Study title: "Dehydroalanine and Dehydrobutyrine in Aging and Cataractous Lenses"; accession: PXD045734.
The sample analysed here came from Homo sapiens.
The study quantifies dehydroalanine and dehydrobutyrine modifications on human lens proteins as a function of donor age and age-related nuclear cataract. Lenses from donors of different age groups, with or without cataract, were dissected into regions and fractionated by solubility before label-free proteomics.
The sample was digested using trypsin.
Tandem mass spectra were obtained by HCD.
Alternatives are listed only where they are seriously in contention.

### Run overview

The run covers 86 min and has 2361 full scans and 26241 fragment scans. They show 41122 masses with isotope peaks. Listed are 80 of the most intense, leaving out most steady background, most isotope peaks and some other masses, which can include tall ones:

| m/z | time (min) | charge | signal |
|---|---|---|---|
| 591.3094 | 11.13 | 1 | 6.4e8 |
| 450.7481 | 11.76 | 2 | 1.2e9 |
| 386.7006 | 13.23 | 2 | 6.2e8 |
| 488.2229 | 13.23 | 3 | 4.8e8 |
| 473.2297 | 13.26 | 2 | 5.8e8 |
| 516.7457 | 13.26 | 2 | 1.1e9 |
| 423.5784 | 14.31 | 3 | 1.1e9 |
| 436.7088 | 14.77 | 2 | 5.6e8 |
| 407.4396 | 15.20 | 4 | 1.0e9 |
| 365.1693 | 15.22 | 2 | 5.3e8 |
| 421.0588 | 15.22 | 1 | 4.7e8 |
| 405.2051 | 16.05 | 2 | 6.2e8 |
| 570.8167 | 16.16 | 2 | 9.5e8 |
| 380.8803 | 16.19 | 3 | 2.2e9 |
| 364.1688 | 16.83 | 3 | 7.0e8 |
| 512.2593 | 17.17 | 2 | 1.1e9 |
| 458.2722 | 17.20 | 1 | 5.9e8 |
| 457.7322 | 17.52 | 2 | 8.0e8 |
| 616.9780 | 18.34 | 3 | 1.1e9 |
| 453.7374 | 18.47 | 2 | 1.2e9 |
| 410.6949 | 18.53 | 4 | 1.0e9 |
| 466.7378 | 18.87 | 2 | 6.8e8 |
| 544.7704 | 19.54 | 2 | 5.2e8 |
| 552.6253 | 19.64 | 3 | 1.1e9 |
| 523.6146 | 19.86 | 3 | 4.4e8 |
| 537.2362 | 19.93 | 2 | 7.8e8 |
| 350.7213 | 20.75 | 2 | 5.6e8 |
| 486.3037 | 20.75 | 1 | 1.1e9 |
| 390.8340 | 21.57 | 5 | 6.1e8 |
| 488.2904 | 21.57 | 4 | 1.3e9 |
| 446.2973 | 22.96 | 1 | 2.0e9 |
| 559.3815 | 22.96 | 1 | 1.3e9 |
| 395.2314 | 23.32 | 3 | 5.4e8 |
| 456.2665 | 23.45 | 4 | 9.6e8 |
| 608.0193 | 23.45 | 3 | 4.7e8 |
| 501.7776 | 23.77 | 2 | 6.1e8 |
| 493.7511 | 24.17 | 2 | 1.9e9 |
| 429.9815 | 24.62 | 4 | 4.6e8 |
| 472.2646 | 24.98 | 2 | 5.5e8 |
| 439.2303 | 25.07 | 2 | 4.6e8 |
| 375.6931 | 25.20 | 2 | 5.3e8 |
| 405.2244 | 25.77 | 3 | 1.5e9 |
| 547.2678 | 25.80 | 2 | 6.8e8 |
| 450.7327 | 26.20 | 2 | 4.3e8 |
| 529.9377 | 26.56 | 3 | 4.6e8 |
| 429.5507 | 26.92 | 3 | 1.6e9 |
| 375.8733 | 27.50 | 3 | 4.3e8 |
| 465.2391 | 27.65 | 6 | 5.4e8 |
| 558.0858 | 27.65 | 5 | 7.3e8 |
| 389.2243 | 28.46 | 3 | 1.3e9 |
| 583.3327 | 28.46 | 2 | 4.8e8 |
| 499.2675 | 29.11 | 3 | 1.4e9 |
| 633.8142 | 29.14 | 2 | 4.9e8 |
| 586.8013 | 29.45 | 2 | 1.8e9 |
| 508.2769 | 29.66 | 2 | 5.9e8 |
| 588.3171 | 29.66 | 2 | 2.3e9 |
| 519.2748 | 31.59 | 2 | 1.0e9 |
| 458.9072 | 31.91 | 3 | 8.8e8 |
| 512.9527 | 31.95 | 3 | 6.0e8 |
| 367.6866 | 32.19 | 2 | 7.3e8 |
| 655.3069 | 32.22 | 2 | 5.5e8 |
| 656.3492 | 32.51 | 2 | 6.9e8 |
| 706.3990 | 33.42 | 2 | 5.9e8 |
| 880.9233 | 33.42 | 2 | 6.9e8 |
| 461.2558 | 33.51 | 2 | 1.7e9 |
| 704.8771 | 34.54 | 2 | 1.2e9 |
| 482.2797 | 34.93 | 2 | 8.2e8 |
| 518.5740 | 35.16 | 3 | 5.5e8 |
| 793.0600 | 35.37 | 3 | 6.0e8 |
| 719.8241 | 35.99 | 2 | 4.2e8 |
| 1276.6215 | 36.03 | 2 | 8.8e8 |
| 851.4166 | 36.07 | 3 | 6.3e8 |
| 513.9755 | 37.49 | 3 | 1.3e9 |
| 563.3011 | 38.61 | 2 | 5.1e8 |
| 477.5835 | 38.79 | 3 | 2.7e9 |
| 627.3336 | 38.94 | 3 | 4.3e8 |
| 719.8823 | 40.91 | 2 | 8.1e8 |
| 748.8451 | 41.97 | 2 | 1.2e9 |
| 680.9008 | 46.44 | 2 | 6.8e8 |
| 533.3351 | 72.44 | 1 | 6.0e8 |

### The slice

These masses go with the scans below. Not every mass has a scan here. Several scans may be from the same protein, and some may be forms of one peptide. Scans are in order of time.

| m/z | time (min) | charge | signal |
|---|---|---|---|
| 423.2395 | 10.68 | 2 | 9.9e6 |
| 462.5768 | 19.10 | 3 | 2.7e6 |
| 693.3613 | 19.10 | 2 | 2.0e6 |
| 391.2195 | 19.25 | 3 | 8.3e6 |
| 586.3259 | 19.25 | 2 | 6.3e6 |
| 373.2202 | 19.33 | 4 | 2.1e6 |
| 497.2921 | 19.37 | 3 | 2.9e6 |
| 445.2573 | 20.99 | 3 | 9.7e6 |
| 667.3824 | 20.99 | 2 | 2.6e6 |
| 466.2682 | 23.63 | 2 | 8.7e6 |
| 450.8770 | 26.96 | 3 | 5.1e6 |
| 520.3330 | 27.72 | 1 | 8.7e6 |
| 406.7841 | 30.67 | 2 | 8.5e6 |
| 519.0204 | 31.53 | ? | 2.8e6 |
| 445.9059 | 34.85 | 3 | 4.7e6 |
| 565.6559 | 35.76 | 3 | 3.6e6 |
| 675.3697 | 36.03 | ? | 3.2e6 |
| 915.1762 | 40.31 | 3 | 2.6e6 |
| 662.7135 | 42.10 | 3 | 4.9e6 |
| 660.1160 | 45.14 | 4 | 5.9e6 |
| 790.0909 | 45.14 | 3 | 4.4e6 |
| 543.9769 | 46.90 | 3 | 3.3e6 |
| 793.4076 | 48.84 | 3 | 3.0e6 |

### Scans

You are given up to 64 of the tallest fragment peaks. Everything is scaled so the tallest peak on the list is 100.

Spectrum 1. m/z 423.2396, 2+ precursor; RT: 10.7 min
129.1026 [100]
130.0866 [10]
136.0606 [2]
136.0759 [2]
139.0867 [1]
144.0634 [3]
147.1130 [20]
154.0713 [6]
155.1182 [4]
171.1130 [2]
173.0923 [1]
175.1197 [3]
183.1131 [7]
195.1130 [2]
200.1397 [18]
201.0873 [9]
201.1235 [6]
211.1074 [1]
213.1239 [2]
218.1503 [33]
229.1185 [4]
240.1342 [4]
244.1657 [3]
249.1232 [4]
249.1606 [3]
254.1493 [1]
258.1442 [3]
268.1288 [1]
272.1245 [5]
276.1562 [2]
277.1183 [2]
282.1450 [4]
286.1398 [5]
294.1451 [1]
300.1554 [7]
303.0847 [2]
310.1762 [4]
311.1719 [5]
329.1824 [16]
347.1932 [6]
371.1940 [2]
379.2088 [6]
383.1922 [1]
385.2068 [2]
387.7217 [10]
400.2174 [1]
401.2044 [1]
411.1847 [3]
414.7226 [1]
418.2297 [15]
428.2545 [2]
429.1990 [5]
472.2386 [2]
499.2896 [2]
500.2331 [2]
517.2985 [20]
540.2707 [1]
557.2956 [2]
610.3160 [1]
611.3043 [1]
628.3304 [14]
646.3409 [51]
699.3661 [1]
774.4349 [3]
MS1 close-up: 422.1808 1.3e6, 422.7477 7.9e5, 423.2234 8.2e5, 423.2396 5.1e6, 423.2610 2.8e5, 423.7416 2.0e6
Peak identities: 147.1130 (y1 +K), 218.1503 (y2 +A), 347.1932 (y3 +E), 418.2297 (y4 +A), 517.2985 (y5 +V), 646.3409 (y6 +E), 774.4349 (y7 +K), 387.7217 (y7^2), 200.1397 (b2 +AK), 329.1824 (b3 +E), 428.2545 (b4 +V), 499.2896 (b5 +A), 628.3304 (b6 +E), 699.3661 (b7 +A), 129.1026 (y1-18), 130.0866 (y1-17), 201.1235 (y2-17), 400.2174 (y4-18), 401.2044 (y4-17), 379.2088 (y7-17^2), 183.1131 (b2-17), 311.1719 (b3-18), 610.3160 (b6-18), 611.3043 (b6-17), 414.7226 (parent-17^2), 171.1130 (int VA), 173.0923 (int AE-28), 201.0873 (int AE), 211.1074 (int EV-18), 229.1185 (int EV), 240.1342 (int KE-18), 258.1442 (int KE), 272.1245 (int AEA), 282.1450 (int EVA-18), 300.1554 (int EVA), 371.1940 (int VAEA), 429.1990 (int EVAE)
Sequences that fit:
1. AKEVAEAK, 99%
Source protein: Periaxin (PRX, Q9BXM0)

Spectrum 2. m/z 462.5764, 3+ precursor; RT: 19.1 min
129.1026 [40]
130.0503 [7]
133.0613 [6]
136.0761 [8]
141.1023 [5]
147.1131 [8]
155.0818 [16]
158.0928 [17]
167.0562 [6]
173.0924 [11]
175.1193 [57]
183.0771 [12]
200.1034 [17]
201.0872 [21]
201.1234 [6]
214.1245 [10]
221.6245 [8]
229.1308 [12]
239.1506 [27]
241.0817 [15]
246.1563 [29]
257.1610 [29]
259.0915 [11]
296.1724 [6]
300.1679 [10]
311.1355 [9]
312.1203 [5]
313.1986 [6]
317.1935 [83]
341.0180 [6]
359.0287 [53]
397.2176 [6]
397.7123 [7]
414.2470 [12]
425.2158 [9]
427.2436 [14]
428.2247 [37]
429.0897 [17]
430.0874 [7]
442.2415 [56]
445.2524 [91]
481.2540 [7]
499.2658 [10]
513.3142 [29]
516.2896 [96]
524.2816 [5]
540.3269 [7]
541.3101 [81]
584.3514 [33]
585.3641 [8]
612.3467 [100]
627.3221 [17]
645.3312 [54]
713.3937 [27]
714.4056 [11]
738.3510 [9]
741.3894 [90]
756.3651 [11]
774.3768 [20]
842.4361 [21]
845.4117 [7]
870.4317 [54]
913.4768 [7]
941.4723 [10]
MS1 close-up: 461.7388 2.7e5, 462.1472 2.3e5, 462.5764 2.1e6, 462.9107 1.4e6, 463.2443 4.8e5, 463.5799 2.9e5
Peak identities: 175.1193 (y1 +R), 246.1563 (y2 +A), 317.1935 (y3 +A), 445.2524 (y4 +Q), 516.2896 (y5 +A), 645.3312 (y6 +E), 774.3768 (y7 +E), 845.4117 (y8 +A), 313.1986 (b2 +[+57.0215]-VR), 442.2415 (b3 +E), 221.6245 (b3^2), 541.3101 (b4 +V), 612.3467 (b5 +A), 741.3894 (b6 +E), 870.4317 (b7 +E), 941.4723 (b8 +A), 158.0928 (y1-17), 229.1308 (y2-17), 300.1679 (y3-17), 427.2436 (y4-18), 428.2247 (y4-17), 499.2658 (y5-17), 627.3221 (y6-18), 756.3651 (y7-18), 296.1724 (b2-17), 425.2158 (b3-17), 524.2816 (b4-17), 129.1026 (a1), 414.2470 (a3), 513.3142 (a4), 584.3514 (a5), 713.3937 (a6), 842.4361 (a7), 913.4768 (a8), 173.0924 (int AE-28), 183.0771 (int AE-18), 200.1034 (int AQ), 201.0872 (int AE), 241.0817 (int EE-18), 259.0915 (int EE)
Sequences that fit:
1. [+57.0215]-VREVAEEAQAAR, 75%
2. something else, 25%
Source protein: Periaxin (PRX, Q9BXM0), if the peptide is right

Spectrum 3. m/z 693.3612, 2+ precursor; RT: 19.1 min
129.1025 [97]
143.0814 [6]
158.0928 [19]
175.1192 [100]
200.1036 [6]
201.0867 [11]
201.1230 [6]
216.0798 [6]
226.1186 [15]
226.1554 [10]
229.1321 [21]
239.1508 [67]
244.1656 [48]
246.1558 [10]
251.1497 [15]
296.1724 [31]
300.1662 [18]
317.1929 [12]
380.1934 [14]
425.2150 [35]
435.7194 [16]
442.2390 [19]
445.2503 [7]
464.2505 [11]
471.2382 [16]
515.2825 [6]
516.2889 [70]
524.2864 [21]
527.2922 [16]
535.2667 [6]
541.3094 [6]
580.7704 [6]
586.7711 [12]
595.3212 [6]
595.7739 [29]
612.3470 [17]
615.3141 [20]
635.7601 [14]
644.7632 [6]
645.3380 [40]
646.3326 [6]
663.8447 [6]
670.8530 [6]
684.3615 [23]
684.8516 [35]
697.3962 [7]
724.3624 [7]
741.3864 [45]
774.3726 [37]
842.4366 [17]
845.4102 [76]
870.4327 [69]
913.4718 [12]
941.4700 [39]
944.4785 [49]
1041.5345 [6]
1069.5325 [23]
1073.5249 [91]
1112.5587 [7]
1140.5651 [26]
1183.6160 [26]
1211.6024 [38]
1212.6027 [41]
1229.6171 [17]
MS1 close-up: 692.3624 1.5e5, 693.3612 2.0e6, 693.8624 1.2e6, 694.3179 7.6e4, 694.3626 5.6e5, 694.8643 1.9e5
Peak identities: 175.1192 (y1 +R), 246.1558 (y2 +A), 317.1929 (y3 +A), 445.2503 (y4 +Q), 516.2889 (y5 +A), 645.3380 (y6 +E), 774.3726 (y7 +E), 845.4102 (y8 +A), 944.4785 (y9 +V), 1073.5249 (y10 +E), 1229.6171 (y11 +R), 615.3141 (y11^2), 442.2390 (b3 +[+57.0215]-VRE), 541.3094 (b4 +V), 612.3470 (b5 +A), 741.3864 (b6 +E), 870.4327 (b7 +E), 435.7194 (b7^2), 941.4700 (b8 +A), 471.2382 (b8^2), 1069.5325 (b9 +Q), 535.2667 (b9^2), 1140.5651 (b10 +A), 1211.6024 (b11 +A), 158.0928 (y1-17), 229.1321 (y2-17), 300.1662 (y3-17), 1212.6027 (y11-17), 296.1724 (b2-17), 425.2150 (b3-17), 524.2864 (b4-17), 595.3212 (b5-17), 724.3624 (b6-17), 129.1025 (a1), 842.4366 (a7), 913.4718 (a8), 1041.5345 (a9), 684.3615 (parent-18^2), 684.8516 (parent-17^2), 143.0814 (int AA), 200.1036 (int AQ), 201.0867 (int AE)
Sequences that fit:
1. [+57.0215]-VREVAEEAQAAR, 90%
Source protein: Periaxin (PRX, Q9BXM0)

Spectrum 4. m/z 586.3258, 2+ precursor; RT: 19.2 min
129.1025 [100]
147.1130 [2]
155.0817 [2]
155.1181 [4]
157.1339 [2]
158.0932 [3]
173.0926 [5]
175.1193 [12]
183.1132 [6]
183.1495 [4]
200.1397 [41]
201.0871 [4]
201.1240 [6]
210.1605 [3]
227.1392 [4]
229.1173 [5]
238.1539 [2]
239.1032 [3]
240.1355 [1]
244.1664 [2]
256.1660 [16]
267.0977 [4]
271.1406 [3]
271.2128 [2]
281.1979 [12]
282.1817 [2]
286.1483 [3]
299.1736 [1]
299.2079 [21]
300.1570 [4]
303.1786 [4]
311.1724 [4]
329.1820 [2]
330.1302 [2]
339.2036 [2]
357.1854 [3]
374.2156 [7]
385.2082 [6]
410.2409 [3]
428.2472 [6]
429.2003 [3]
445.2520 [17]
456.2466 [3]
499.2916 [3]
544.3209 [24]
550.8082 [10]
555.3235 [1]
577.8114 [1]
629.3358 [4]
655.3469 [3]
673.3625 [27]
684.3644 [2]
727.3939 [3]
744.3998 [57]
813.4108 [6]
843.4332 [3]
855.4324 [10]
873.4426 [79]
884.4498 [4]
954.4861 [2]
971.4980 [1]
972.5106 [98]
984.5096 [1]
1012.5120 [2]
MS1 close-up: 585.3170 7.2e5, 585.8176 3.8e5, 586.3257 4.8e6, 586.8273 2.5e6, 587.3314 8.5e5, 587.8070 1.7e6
Peak identities: 175.1193 (y1 +R), 303.1786 (y3 +GA), 374.2156 (y4 +A), 445.2520 (y5 +A), 544.3209 (y6 +V), 673.3625 (y7 +E), 744.3998 (y8 +A), 873.4426 (y9 +E), 972.5106 (y10 +V), 550.8082 (y11^2 +K), 200.1397 (b2 +AK), 299.2079 (b3 +V), 428.2472 (b4 +E), 499.2916 (b5 +A), 727.3939 (b7 +EV), 158.0932 (y1-17), 286.1483 (y3-17), 357.1854 (y4-17), 655.3469 (y7-18), 855.4324 (y9-18), 183.1132 (b2-17), 281.1979 (b3-18), 282.1817 (b3-17), 410.2409 (b4-18), 271.2128 (a3), 577.8114 (parent-17^2), 173.0926 (int EA-28), 201.0871 (int EA), 201.1240 (int VE-28), 229.1173 (int VE), 271.1406 (int AAGA), 299.1736 (int VAAG), 300.1570 (int VEA), 330.1302 (int EAE), 429.2003 (int VEAE)
Sequences that fit:
1. AKVEAEVAAGAR, 99%
Source protein: Periaxin (PRX, Q9BXM0)

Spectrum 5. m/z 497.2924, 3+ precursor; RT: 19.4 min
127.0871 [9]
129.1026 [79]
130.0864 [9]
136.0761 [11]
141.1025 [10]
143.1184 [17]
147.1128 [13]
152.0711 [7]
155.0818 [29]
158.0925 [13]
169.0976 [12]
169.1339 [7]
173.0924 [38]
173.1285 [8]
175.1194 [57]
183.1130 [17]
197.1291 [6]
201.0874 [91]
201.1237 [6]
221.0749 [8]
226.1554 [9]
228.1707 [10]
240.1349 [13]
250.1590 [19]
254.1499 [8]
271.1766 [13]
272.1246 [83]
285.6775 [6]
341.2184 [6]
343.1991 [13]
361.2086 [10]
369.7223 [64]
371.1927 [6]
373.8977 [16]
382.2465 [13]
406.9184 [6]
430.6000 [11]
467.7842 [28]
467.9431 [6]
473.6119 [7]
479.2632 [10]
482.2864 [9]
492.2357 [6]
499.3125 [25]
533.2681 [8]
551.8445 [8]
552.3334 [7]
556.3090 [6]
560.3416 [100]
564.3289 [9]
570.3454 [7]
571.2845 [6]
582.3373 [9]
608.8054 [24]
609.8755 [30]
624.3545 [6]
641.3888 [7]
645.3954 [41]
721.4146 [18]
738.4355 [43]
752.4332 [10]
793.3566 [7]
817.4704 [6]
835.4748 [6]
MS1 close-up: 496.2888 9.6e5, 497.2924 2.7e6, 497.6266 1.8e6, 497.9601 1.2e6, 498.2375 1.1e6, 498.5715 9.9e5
Peak identities: 175.1194 (y1 +R), 499.3125 (y4 +PAR), 250.1590 (y4^2), 570.3454 (y5 +A), 285.6775 (y5^2), 641.3888 (y6 +A), 738.4355 (y7 +P), 369.7223 (y7^2), 467.7842 (y9^2 +PV), 560.3416 (y11^2 +KG), 609.8755 (y12^2 +V), 406.9184 (y12^3), 645.3954 (y13^2 +A), 430.6000 (y13^3), 473.6119 (y14^3 +E), 201.0874 (b2 +AE), 272.1246 (b3 +A), 371.1927 (b4 +V), 556.3090 (b6 +KG), 752.4332 (b8 +PV), 158.0925 (y1-17), 482.2864 (y4-17), 624.3545 (y6-17), 721.4146 (y7-17), 361.2086 (y7-17^2), 173.0924 (a2), 343.1991 (a4), 127.0871 (int GP-28), 141.1025 (int PA-28), 155.0818 (int GP), 169.0976 (int PA), 169.1339 (int PV-28), 197.1291 (int PV), 228.1707 (int VK), 240.1349 (int PAA), 254.1499 (int GPV), 382.2465 (int VKGP), 564.3289 (int PAAPAR)
Sequences that fit:
1. AEAVKGPVPAAPARR, 99%
Source protein: Periaxin (PRX, Q9BXM0)

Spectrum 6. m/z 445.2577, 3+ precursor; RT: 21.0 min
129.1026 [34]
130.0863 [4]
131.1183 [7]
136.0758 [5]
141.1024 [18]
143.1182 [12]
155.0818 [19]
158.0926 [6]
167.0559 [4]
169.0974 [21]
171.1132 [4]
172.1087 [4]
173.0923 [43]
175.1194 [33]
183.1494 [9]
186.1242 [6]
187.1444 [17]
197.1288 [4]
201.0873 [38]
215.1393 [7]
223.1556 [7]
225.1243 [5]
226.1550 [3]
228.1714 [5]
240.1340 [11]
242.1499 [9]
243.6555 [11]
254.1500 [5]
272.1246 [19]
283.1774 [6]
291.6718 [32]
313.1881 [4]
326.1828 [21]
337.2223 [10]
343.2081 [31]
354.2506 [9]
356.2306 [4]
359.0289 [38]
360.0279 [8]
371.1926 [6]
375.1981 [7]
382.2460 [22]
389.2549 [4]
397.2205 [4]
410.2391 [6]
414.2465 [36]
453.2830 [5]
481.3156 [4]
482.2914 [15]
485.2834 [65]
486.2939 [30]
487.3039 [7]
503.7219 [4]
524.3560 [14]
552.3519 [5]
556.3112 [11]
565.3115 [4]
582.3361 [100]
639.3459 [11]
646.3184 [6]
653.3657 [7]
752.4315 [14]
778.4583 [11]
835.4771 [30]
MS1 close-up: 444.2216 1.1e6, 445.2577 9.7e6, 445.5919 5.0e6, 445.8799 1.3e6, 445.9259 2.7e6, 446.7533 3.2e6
Compared with scan 5, the neutral mass is about 156.10 Da lighter. The peaks in common include that scan's b2, b3, b4, b6, b8 and y1. Moved by the same mass, divided by the ion's charge: that scan's y4 to 343.2081 (y3 here), y4^2 to 172.1087 (y3^2 here), y5 to 414.2465 (y4 here), y6 to 485.2834 (y5 here), y7 to 582.3361 (y6 here).
Peak identities: 175.1194 (y1 +R), 343.2081 (y3 +PA), 172.1087 (y3^2), 414.2465 (y4 +A), 485.2834 (y5 +A), 582.3361 (y6 +P), 291.6718 (y6^2), 778.4583 (y8 +PV), 835.4771 (y9 +G), 482.2914 (y10^2 +K), 201.0873 (b2 +AE), 272.1246 (b3 +A), 371.1926 (b4 +V), 556.3112 (b6 +KG), 653.3657 (b7 +P), 752.4315 (b8 +V), 158.0926 (y1-17), 326.1828 (y3-17), 397.2205 (y4-17), 565.3115 (y6-17), 173.0923 (a2), 141.1024 (int PA-28), 143.1182 (int AV-28), 155.0818 (int GP), 169.0974 (int PA), 171.1132 (int AV), 186.1242 (int KG), 197.1288 (int PV), 228.1714 (int VK), 240.1340 (int PAA), 254.1500 (int GPV), 283.1774 (int KGP), 356.2306 (int AVKG), 382.2460 (int VKGP)
Sequences that fit:
1. AEAVKGPVPAAPAR, 99%
Source protein: Periaxin (PRX, Q9BXM0)

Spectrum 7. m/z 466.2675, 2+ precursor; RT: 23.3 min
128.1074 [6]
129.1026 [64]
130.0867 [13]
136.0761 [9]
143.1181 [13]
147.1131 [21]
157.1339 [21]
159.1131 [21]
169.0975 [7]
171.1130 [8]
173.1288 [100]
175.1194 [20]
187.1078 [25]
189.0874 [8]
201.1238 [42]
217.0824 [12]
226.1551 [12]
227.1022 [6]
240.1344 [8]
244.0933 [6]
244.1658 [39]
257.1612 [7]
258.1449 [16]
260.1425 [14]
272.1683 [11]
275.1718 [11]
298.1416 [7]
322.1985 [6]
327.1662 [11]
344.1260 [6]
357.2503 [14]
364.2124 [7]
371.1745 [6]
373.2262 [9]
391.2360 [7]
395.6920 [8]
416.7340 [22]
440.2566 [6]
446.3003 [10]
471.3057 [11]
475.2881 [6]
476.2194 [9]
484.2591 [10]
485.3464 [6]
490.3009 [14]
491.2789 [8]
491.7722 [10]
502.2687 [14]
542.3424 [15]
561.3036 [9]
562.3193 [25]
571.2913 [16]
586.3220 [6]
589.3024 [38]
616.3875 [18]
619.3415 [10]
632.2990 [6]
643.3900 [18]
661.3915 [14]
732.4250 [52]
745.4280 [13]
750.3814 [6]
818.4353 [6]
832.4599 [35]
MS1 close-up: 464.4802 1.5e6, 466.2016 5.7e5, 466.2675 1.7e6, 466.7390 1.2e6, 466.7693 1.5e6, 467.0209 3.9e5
Peak identities: 147.1131 (y1 +K), 244.1658 (y2 +P), 357.2503 (y3 +L), 485.3464 (y4 +K), 616.3875 (y5 +M), 745.4280 (y6 +E), 832.4599 (y7 +S), 416.7340 (y7^2), 187.1078 (b2 +VS), 129.1026 (y1-18), 130.0867 (y1-17), 226.1551 (y2-18), 364.2124 (y6-18^2), 169.0975 (b2-18), 298.1416 (b3-18), 159.1131 (a2), 373.2262 (int MKL), 476.2194 (int SEMK), 502.2687 (int EMKL)
Sequences that fit:
1. VSEMKLPK, 99%
Source protein: Periaxin (PRX, Q9BXM0)

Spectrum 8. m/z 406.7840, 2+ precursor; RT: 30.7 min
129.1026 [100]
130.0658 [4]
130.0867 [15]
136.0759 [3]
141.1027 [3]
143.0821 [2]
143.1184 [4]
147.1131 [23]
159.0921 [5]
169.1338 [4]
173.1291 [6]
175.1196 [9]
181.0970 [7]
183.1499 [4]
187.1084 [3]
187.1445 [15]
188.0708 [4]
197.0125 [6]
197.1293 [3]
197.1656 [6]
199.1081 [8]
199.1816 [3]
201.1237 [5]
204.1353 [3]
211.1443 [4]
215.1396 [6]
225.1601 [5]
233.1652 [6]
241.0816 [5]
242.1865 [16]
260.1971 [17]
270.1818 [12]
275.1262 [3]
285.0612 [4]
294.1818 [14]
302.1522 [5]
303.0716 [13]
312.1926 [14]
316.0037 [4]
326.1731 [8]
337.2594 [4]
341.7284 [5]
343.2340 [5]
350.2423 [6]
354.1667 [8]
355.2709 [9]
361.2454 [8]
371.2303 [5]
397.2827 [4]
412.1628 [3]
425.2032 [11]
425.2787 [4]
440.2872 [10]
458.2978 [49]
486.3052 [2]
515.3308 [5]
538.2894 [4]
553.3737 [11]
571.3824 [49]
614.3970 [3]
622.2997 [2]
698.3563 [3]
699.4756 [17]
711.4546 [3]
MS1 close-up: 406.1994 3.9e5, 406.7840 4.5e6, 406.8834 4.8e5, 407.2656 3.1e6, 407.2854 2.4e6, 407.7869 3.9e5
Peak identities: 147.1131 (y1 +K), 260.1971 (y2 +I), 361.2454 (y3 +T), 458.2978 (y4 +P), 571.3824 (y5 +L), 699.4756 (y6 +K), 350.2423 (y6^2), 242.1865 (b2 +LK), 355.2709 (b3 +L), 553.3737 (b5 +PT), 129.1026 (y1-18), 130.0867 (y1-17), 343.2340 (y3-18), 440.2872 (y4-18), 341.7284 (y6-17^2), 225.1601 (b2-17), 337.2594 (b3-18), 181.0970 (int PT-18), 183.1499 (int LP-28), 187.1445 (int TI-28), 197.1293 (int TI-18), 199.1081 (int PT), 211.1443 (int LP), 215.1396 (int TI), 294.1818 (int LPT-18), 312.1926 (int LPT), 425.2787 (int LPTI)
Sequences that fit:
1. LKLPTIK, 99%
Source protein: Periaxin (PRX, Q9BXM0)

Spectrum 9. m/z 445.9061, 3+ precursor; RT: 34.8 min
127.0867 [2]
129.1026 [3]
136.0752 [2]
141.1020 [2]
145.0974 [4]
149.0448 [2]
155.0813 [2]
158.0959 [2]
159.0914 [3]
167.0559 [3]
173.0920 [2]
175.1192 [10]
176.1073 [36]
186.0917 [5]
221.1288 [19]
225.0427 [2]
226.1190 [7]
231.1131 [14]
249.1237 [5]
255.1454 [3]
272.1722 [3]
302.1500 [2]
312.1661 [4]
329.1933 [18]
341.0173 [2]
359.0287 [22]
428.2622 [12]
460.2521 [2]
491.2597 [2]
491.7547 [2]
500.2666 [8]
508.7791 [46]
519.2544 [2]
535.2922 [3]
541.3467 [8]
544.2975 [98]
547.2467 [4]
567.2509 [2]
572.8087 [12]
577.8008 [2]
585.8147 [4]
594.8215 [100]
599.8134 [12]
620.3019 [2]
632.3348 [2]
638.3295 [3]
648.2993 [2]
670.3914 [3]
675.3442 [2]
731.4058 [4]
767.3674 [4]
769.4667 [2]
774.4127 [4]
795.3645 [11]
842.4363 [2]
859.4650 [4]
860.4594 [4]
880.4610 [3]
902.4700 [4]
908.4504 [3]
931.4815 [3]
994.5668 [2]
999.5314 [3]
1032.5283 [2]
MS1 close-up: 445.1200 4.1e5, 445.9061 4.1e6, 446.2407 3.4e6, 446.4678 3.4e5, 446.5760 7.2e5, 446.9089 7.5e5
Peak identities: no assignments
Sequences that fit: none found

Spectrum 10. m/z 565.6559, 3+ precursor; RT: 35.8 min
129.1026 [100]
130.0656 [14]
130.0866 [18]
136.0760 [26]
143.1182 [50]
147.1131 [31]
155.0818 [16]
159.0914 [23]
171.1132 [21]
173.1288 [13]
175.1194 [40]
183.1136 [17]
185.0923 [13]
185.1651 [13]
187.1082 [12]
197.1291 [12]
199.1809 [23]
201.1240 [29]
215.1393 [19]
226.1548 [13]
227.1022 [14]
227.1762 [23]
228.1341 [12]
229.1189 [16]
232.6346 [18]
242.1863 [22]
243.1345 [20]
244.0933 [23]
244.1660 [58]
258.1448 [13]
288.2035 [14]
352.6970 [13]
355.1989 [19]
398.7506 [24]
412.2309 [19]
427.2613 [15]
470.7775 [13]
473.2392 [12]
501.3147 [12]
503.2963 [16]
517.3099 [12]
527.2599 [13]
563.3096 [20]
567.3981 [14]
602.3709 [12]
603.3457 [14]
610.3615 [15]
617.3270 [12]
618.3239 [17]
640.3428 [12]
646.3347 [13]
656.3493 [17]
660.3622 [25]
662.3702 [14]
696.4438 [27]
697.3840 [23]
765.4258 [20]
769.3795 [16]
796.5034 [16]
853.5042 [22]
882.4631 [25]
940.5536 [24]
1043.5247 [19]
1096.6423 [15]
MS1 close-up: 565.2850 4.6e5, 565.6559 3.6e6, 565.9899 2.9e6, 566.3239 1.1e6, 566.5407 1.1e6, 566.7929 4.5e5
Peak identities: 147.1131 (y1 +K), 244.1660 (y2 +P), 796.5034 (y7), 398.7506 (y7^2), 853.5042 (y8 +G), 427.2613 (y8^2), 940.5536 (y9 +S), 470.7775 (y9^2), 1096.6423 (y11 +GV), 656.3493 (b7), 129.1026 (y1-18), 130.0866 (y1-17), 226.1548 (y2-18)
Sequences that fit:
1. MPSLGIGVSGPEVKVPK, 90%
Source protein: Periaxin (PRX, Q9BXM0)

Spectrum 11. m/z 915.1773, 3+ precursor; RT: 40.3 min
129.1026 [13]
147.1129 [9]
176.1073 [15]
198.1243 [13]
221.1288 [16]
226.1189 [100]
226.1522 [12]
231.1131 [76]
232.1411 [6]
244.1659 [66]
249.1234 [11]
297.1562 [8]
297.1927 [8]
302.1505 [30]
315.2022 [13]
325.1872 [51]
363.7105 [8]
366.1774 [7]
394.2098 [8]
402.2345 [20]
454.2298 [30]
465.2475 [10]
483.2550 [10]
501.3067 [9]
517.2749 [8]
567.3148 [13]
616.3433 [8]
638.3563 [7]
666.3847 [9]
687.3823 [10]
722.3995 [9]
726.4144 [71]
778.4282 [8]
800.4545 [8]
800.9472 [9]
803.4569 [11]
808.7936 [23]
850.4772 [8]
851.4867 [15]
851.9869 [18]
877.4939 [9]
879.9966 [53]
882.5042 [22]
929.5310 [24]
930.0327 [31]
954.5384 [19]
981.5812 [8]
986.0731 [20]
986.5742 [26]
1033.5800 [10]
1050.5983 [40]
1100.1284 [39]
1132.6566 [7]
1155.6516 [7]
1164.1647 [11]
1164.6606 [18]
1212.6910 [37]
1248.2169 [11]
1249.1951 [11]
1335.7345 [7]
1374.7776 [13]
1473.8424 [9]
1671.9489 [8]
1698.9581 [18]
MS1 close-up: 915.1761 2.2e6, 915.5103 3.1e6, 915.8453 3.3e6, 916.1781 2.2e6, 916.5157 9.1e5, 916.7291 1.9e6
Peak identities: 147.1129 (y1 +K), 244.1659 (y2 +P), 315.2022 (y3 +A), 402.2345 (y4 +S), 501.3067 (y5 +V), 726.4144 (y7 +PQ), 363.7105 (y7^2), 882.5042 (y9 +GV), 981.5812 (y10 +V), 1335.7345 (y14), 851.4867 (y17^2 +PRL), 879.9966 (y18^2 +G), 929.5310 (y19^2 +V), 986.0731 (y20^2 +L), 1050.5983 (y21^2 +E), 1100.1284 (y22^2 +V), 1164.1647 (y23^2 +Q), 1212.6910 (y24^2 +P), 808.7936 (y24^3), 249.1234 (b2 +FT), 129.1026 (y1-18), 297.1927 (y3-18), 1155.6516 (y23-17^2), 231.1131 (b2-18), 302.1505 (b3-18), 221.1288 (a2), 198.1243 (int PQ-28), 226.1189 (int PQ), 297.1562 (int APQ), 325.1872 (int PQV), 454.2298 (int PQVE), 483.2550 (int PQVSA), 567.3148 (int PQVEL), 666.3847 (int PQVELV), 851.9869 (y17^2 M+1), 930.0327 (y19^2 M+1), 986.5742 (y20^2 M+1), 1164.6606 (y23^2 M+1)
Sequences that fit:
1. FTAPQVELVGPRLPGAEVGVPQVSAPK, 99%
Source protein: Periaxin (PRX, Q9BXM0)

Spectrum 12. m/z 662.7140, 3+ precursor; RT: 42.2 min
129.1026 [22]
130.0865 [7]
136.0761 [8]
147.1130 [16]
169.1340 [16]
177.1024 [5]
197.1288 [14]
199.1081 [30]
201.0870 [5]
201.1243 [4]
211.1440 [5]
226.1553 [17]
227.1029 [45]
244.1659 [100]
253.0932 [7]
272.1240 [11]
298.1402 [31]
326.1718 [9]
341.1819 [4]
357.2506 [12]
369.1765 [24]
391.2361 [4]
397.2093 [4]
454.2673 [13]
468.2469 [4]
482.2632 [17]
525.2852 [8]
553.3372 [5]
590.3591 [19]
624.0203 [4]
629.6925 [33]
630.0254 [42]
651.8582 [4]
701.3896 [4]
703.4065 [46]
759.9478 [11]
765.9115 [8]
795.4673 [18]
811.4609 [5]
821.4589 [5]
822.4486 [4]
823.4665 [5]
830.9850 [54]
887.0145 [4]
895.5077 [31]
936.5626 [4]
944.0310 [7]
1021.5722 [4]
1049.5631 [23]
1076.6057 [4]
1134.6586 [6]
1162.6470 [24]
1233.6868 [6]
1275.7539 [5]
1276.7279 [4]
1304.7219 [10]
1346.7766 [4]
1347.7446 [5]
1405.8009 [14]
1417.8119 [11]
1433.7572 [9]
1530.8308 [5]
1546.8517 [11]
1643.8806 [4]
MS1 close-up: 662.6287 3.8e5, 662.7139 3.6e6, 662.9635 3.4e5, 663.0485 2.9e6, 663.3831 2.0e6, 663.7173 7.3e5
Peak identities: 147.1130 (y1 +K), 244.1659 (y2 +P), 357.2506 (y3 +L), 811.4609 (y7), 590.3591 (y10^2 +VRL), 1405.8009 (y12 +PE), 703.4065 (y12^2), 759.9478 (y13^2 +L), 795.4673 (y14^2 +A), 830.9850 (y15^2 +A), 895.5077 (y16^2 +E), 944.0310 (y17^2 +P), 629.6925 (y17^3), 197.1288 (b2 +VP), 326.1718 (b3 +E), 397.2093 (b4 +A), 468.2469 (b5 +A), 701.3896 (b13^2), 129.1026 (y1-18), 130.0865 (y1-17), 226.1553 (y2-18), 169.1340 (a2), 199.1081 (int PE-28), 201.0870 (int EA), 211.1440 (int LP), 227.1029 (int PE), 272.1240 (int EAA), 298.1402 (int PEA), 369.1765 (int PEAA), 482.2632 (int PEAAL), 630.0254 (y17^3 M+1)
Sequences that fit:
1. VPEAALPEVRLPEVELPK, 99%
Source protein: Periaxin (PRX, Q9BXM0)

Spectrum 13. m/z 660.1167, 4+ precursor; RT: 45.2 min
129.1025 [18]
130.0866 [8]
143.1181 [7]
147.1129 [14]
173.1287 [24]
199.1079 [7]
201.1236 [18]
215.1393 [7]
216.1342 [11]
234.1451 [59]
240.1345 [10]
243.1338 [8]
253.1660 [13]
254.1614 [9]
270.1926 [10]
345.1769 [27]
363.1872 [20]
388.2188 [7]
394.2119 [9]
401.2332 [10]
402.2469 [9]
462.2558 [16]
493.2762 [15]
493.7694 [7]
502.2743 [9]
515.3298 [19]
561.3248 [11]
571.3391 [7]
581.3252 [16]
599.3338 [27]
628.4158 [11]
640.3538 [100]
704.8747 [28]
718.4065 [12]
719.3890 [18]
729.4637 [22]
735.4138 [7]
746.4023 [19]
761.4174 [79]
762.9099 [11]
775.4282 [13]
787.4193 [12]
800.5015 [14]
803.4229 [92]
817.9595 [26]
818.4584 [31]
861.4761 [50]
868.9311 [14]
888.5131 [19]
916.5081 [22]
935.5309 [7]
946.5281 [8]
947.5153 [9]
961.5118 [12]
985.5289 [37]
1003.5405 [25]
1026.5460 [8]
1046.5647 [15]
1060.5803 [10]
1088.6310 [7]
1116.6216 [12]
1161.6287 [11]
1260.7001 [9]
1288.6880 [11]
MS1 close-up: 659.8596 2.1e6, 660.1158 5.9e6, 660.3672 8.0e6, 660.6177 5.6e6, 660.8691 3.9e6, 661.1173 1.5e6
Peak identities: 147.1129 (y1 +K), 234.1451 (y2 +S), 363.1872 (y3 +E), 462.2558 (y4 +V), 561.3248 (y5 +V), 787.4193 (y7 +PE), 394.2119 (y7^2), 1026.5460 (y10 +PAA), 640.3538 (y12^2 +PR), 704.8747 (y13^2 +E), 761.4174 (y14^2 +L), 817.9595 (y15^2 +L), 861.4761 (y16^2 +S), 946.5281 (y18^2 +GL), 270.1926 (b2 +LR), 401.2332 (b3 +M), 599.3338 (b5 +PT), 746.4023 (b6 +F), 803.4229 (b7 +G), 916.5081 (b8 +L), 1003.5405 (b9 +S), 502.2743 (b9^2), 1116.6216 (b10 +L), 129.1025 (y1-18), 130.0866 (y1-17), 216.1342 (y2-18), 345.1769 (y3-18), 253.1660 (b2-17), 581.3252 (b5-18), 985.5289 (b9-18), 571.3391 (a5), 718.4065 (a6), 775.4282 (a7), 888.5131 (a8), 1088.6310 (a10), 173.1287 (int LS-28), 199.1079 (int PT), 201.1236 (int LS), 215.1393 (int LE-28), 240.1345 (int PAA), 243.1338 (int LE), 254.1614 (int PR), 818.4584 (y15^2 M+1)
Sequences that fit:
1. LRMPTFGLSLLEPRPAAPEVVESK, 99%
Source protein: Periaxin (PRX, Q9BXM0)

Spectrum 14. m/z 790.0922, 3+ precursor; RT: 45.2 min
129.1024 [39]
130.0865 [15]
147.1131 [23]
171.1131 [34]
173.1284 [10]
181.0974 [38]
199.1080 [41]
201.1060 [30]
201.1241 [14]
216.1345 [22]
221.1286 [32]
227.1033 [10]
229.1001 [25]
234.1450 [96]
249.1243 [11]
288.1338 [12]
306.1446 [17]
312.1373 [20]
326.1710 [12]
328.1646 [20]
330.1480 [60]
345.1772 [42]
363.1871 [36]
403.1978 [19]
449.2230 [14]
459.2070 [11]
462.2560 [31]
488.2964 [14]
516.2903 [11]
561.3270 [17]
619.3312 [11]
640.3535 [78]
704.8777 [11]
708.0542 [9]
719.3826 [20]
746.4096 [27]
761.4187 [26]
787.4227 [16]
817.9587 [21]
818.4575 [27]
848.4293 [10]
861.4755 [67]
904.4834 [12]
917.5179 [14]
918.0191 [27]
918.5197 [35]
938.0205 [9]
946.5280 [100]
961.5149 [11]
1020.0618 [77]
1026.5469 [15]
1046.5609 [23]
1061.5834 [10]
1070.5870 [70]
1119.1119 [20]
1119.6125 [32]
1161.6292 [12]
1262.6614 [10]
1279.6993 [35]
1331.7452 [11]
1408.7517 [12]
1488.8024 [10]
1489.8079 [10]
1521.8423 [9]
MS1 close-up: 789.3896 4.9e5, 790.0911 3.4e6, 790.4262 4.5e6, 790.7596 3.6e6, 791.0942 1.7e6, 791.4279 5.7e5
Against scan 13, this peptide measures about 269.18 Da lighter. Shared peaks include that scan's y7, y10, y12^2, y13^2, y14^2, y15^2, y16^2 and y18^2. Shifted by that mass: that scan's b5 to 330.1480 (b3 here).
Peak identities: 147.1131 (y1 +K), 234.1450 (y2 +S), 363.1871 (y3 +E), 462.2560 (y4 +V), 561.3270 (y5 +V), 787.4227 (y7 +PE), 1026.5469 (y10 +PAA), 1279.6993 (y12 +PR), 640.3535 (y12^2), 1408.7517 (y13 +E), 704.8777 (y13^2), 761.4187 (y14^2 +L), 817.9587 (y15^2 +L), 861.4755 (y16^2 +S), 918.0191 (y17^2 +L), 946.5280 (y18^2 +G), 1020.0618 (y19^2 +F), 1070.5870 (y20^2 +T), 1119.1119 (y21^2 +P), 746.4096 (y21^3), 229.1001 (b2 +MP), 330.1480 (b3 +T), 129.1024 (y1-18), 130.0865 (y1-17), 216.1345 (y2-18), 345.1772 (y3-18), 938.0205 (y18-17^2), 1061.5834 (y20-18^2), 312.1373 (b3-18), 459.2070 (b4-18), 201.1060 (a2), 171.1131 (int GL), 173.1284 (int LS-28), 181.0974 (int PT-18), 199.1080 (int PT), 201.1241 (int LS), 221.1286 (int TF-28), 227.1033 (int EP), 249.1243 (int TF), 288.1338 (int TFG-18), 306.1446 (int TFG), 326.1710 (int PEV), 403.1978 (int PTFG), 818.4575 (y15^2 M+1), 918.5197 (y17^2 M+1), 1119.6125 (y21^2 M+1)
Sequences that fit:
1. MPTFGLSLLEPRPAAPEVVESK, 99%
Source protein: Periaxin (PRX, Q9BXM0)

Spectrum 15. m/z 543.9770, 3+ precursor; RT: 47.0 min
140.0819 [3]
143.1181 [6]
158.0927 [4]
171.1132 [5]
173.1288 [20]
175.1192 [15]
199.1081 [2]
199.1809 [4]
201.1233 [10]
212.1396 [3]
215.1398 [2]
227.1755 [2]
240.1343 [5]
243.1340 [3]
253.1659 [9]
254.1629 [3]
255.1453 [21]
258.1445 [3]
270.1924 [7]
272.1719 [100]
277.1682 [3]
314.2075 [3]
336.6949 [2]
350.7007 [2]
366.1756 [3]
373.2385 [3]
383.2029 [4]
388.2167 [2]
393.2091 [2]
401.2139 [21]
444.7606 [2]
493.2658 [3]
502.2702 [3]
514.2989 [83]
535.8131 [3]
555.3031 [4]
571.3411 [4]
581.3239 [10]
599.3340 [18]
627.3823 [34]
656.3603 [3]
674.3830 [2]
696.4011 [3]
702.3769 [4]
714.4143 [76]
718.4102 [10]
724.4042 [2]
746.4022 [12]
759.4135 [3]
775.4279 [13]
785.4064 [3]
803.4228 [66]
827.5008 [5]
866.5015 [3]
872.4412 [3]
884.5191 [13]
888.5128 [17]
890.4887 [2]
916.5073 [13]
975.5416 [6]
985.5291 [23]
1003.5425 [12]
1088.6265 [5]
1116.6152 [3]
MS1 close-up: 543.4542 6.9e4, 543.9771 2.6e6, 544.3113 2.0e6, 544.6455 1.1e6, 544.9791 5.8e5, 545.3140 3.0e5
Relative to scan 13, this peptide measures about 1007.53 Da lighter. Recurring here: scan 13's b2, b5, b6, b7, b8, b9, b9^2 and b10.
Peak identities: 175.1192 (y1 +R), 272.1719 (y2 +P), 401.2139 (y3 +E), 514.2989 (y4 +L), 627.3823 (y5 +L), 714.4143 (y6 +S), 827.5008 (y7 +L), 884.5191 (y8 +G), 270.1924 (b2 +LR), 599.3340 (b5 +MPT), 746.4022 (b6 +F), 803.4228 (b7 +G), 916.5073 (b8 +L), 1003.5425 (b9 +S), 502.2702 (b9^2), 1116.6152 (b10 +L), 158.0927 (y1-17), 254.1629 (y2-18), 255.1453 (y2-17), 383.2029 (y3-18), 696.4011 (y6-18), 866.5015 (y8-18), 253.1659 (b2-17), 581.3239 (b5-18), 785.4064 (b7-18), 393.2091 (b7-18^2), 985.5291 (b9-18), 493.2658 (b9-18^2), 373.2385 (a3), 571.3411 (a5), 718.4102 (a6), 775.4279 (a7), 888.5128 (a8), 975.5416 (a9), 1088.6265 (a10), 143.1181 (int GL-28), 171.1132 (int GL), 173.1288 (int LS-28), 199.1081 (int PT), 199.1809 (int LL-28), 201.1233 (int LS), 215.1398 (int LE-28), 227.1755 (int LL), 240.1343 (int GLS-18), 243.1340 (int LE), 258.1445 (int GLS), 314.2075 (int LSL)
Sequences that fit:
1. LRMPTFGLSLLEPR, 99%
Source protein: Periaxin (PRX, Q9BXM0)

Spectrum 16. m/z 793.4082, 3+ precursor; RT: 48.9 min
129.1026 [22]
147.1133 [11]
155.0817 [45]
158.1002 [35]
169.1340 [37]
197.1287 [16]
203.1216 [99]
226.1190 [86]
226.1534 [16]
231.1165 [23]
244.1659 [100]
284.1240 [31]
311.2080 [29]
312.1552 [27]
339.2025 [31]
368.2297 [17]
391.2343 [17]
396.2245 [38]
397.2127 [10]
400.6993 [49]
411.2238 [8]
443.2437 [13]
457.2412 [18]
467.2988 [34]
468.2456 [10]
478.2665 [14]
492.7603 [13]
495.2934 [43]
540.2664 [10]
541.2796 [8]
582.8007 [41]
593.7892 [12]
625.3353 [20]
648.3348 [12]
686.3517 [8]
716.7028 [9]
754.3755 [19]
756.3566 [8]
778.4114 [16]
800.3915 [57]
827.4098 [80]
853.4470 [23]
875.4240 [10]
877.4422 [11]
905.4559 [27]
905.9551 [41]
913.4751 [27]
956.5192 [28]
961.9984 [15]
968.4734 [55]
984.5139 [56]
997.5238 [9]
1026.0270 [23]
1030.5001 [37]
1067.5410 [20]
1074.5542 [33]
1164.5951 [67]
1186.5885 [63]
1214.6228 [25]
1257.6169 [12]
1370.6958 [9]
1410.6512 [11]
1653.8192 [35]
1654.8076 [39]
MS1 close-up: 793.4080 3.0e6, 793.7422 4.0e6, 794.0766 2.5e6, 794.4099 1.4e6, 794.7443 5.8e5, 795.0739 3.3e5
Peak identities: 147.1133 (y1 +K), 244.1659 (y2 +P), 391.2343 (y3 +F), 478.2665 (y4 +S), 625.3353 (y5 +F), 754.3755 (y6 +E), 853.4470 (y7 +V), 968.4734 (y8 +D), 1067.5410 (y9 +V), 1164.5951 (y10 +P), 582.8007 (y10^2), 1653.8192 (y15), 827.4098 (y15^2), 905.4559 (y17^2 +GV), 961.9984 (y18^2 +L), 997.5238 (y19^2 +A), 1026.0270 (y20^2 +G), 1074.5542 (y21^2 +P), 716.7028 (y21^3), 231.1165 (b2 +MV), 1030.5001 (b11), 1214.6228 (b13 +LA), 129.1026 (y1-18), 226.1534 (y2-18), 203.1216 (a2), 155.0817 (int PG), 169.1340 (int VP-28), 197.1287 (int VP), 226.1190 (int PGA), 312.1552 (int PVD), 339.2025 (int PGAL), 396.2245 (int PGALG), 411.2238 (int PVDV), 495.2934 (int PGALGV), 540.2664 (int PVDVE), 905.9551 (y17^2 M+1)
Sequences that fit:
1. MVPGALGVPADLAPVDVEFSFPK plus a sodium ion in place of a proton (+21.982 Da), site not determined, 90%
Source protein: Periaxin (PRX, Q9BXM0)

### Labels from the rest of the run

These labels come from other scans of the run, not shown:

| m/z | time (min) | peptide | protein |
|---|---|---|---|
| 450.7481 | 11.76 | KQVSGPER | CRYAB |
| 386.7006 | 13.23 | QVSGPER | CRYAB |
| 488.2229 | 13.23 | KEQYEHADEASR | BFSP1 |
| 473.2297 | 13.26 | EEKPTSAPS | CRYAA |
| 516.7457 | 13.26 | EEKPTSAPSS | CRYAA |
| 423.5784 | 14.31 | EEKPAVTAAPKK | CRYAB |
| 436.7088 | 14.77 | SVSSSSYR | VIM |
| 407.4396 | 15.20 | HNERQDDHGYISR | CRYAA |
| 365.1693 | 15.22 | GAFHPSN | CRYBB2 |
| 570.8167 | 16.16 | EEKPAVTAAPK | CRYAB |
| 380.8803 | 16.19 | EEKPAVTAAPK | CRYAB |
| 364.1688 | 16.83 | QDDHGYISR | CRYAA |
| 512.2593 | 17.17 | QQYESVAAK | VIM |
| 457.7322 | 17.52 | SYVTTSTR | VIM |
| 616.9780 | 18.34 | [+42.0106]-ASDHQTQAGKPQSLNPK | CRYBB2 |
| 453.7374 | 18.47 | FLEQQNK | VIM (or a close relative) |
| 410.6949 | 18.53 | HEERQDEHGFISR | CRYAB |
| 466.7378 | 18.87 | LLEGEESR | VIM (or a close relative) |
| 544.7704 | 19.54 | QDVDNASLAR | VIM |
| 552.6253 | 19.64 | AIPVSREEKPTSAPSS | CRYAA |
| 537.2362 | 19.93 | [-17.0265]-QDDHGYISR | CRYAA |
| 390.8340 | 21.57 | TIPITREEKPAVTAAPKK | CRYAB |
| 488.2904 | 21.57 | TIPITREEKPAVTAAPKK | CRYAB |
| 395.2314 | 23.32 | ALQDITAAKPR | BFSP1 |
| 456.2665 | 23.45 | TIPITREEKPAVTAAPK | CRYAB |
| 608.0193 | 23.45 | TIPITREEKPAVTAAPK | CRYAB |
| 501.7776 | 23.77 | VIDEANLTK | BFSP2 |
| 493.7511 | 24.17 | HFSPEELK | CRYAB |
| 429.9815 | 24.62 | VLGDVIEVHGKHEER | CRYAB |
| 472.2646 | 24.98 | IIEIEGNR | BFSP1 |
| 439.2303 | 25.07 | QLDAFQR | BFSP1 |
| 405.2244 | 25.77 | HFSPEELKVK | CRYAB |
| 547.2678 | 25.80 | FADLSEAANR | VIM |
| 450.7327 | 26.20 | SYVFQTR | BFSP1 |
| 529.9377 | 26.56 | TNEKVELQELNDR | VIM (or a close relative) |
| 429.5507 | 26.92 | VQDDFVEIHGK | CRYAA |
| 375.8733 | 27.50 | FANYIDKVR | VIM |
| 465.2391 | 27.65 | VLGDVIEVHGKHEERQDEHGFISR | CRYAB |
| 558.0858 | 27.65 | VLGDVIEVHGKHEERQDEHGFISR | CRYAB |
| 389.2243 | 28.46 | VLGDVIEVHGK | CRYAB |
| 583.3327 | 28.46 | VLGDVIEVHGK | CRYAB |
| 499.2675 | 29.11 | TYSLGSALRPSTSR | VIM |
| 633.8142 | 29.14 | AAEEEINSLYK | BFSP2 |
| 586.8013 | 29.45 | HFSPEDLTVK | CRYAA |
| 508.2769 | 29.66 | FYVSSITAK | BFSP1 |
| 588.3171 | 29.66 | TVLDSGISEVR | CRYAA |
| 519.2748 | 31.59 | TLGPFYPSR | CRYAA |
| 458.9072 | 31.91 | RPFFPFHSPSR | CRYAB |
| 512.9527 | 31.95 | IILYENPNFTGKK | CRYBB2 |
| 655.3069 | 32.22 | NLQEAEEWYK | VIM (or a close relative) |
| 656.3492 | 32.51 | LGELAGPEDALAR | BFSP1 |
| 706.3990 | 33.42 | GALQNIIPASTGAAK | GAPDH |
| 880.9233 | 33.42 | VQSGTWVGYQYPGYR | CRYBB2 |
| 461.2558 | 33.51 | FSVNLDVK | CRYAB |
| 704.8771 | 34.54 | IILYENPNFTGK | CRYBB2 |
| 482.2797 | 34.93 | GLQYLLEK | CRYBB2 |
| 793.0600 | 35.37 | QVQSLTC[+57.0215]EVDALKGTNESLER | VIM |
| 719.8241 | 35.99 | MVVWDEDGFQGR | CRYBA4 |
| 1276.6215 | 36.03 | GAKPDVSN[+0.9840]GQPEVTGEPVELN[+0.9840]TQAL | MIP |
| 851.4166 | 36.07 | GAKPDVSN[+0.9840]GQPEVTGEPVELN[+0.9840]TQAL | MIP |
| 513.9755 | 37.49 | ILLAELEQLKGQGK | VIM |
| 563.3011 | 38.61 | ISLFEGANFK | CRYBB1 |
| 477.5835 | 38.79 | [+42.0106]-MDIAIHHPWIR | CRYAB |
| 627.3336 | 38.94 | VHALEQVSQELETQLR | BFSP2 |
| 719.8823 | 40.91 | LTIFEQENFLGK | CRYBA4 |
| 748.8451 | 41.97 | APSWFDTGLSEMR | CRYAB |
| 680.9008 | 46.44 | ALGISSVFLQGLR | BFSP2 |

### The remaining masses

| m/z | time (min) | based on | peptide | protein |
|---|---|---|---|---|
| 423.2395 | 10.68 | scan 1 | AKEVAEAK | PRX |
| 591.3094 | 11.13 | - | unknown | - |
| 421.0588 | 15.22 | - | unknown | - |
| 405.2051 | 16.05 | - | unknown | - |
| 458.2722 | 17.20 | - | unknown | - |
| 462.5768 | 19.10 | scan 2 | [+57.0215]-VREVAEEAQAAR (uncertain) | PRX, if the peptide is right |
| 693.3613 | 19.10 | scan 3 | [+57.0215]-VREVAEEAQAAR | PRX |
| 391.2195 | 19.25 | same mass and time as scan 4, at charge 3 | AKVEAEVAAGAR | PRX |
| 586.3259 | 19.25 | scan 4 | AKVEAEVAAGAR | PRX |
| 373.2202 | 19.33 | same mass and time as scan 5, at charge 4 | AEAVKGPVPAAPARR | PRX |
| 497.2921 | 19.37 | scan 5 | AEAVKGPVPAAPARR | PRX |
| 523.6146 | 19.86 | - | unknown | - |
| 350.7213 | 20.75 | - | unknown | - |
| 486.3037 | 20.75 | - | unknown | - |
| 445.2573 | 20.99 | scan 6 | AEAVKGPVPAAPAR | PRX |
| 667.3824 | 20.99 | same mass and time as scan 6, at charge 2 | AEAVKGPVPAAPAR | PRX |
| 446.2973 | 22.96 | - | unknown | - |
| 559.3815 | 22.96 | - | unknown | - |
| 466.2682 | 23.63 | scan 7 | VSEMKLPK | PRX |
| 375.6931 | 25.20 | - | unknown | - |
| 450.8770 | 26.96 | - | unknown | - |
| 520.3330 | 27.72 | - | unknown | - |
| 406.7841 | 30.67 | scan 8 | LKLPTIK | PRX |
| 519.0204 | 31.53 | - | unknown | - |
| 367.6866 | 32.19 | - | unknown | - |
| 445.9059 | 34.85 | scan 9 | unknown | - |
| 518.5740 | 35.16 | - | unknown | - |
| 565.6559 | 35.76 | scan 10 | MPSLGIGVSGPEVKVPK | PRX |
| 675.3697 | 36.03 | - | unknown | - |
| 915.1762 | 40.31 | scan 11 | FTAPQVELVGPRLPGAEVGVPQVSAPK | PRX |
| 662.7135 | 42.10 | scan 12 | VPEAALPEVRLPEVELPK | PRX |
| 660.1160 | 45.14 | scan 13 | LRMPTFGLSLLEPRPAAPEVVESK | PRX |
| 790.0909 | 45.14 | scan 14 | MPTFGLSLLEPRPAAPEVVESK | PRX |
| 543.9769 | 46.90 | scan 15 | LRMPTFGLSLLEPR | PRX |
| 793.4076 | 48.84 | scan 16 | MVPGALGVPADLAPVDVEFSFPK + a sodium ion in place of a proton (+21.982 Da) (site open) | PRX |
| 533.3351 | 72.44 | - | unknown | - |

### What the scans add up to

- Scans 1, 3, 4, 5, 6, 7, 8, 10, 11, 12, 13, 14, 15 and 16: 14 peptides of Periaxin (PRX, Q9BXM0). These scans cover residues 140-162, 172-186, 195-206, 217-255, 369-376, 391-438 and 455-480 of its 1461 residues. Scan 2 may belong here too.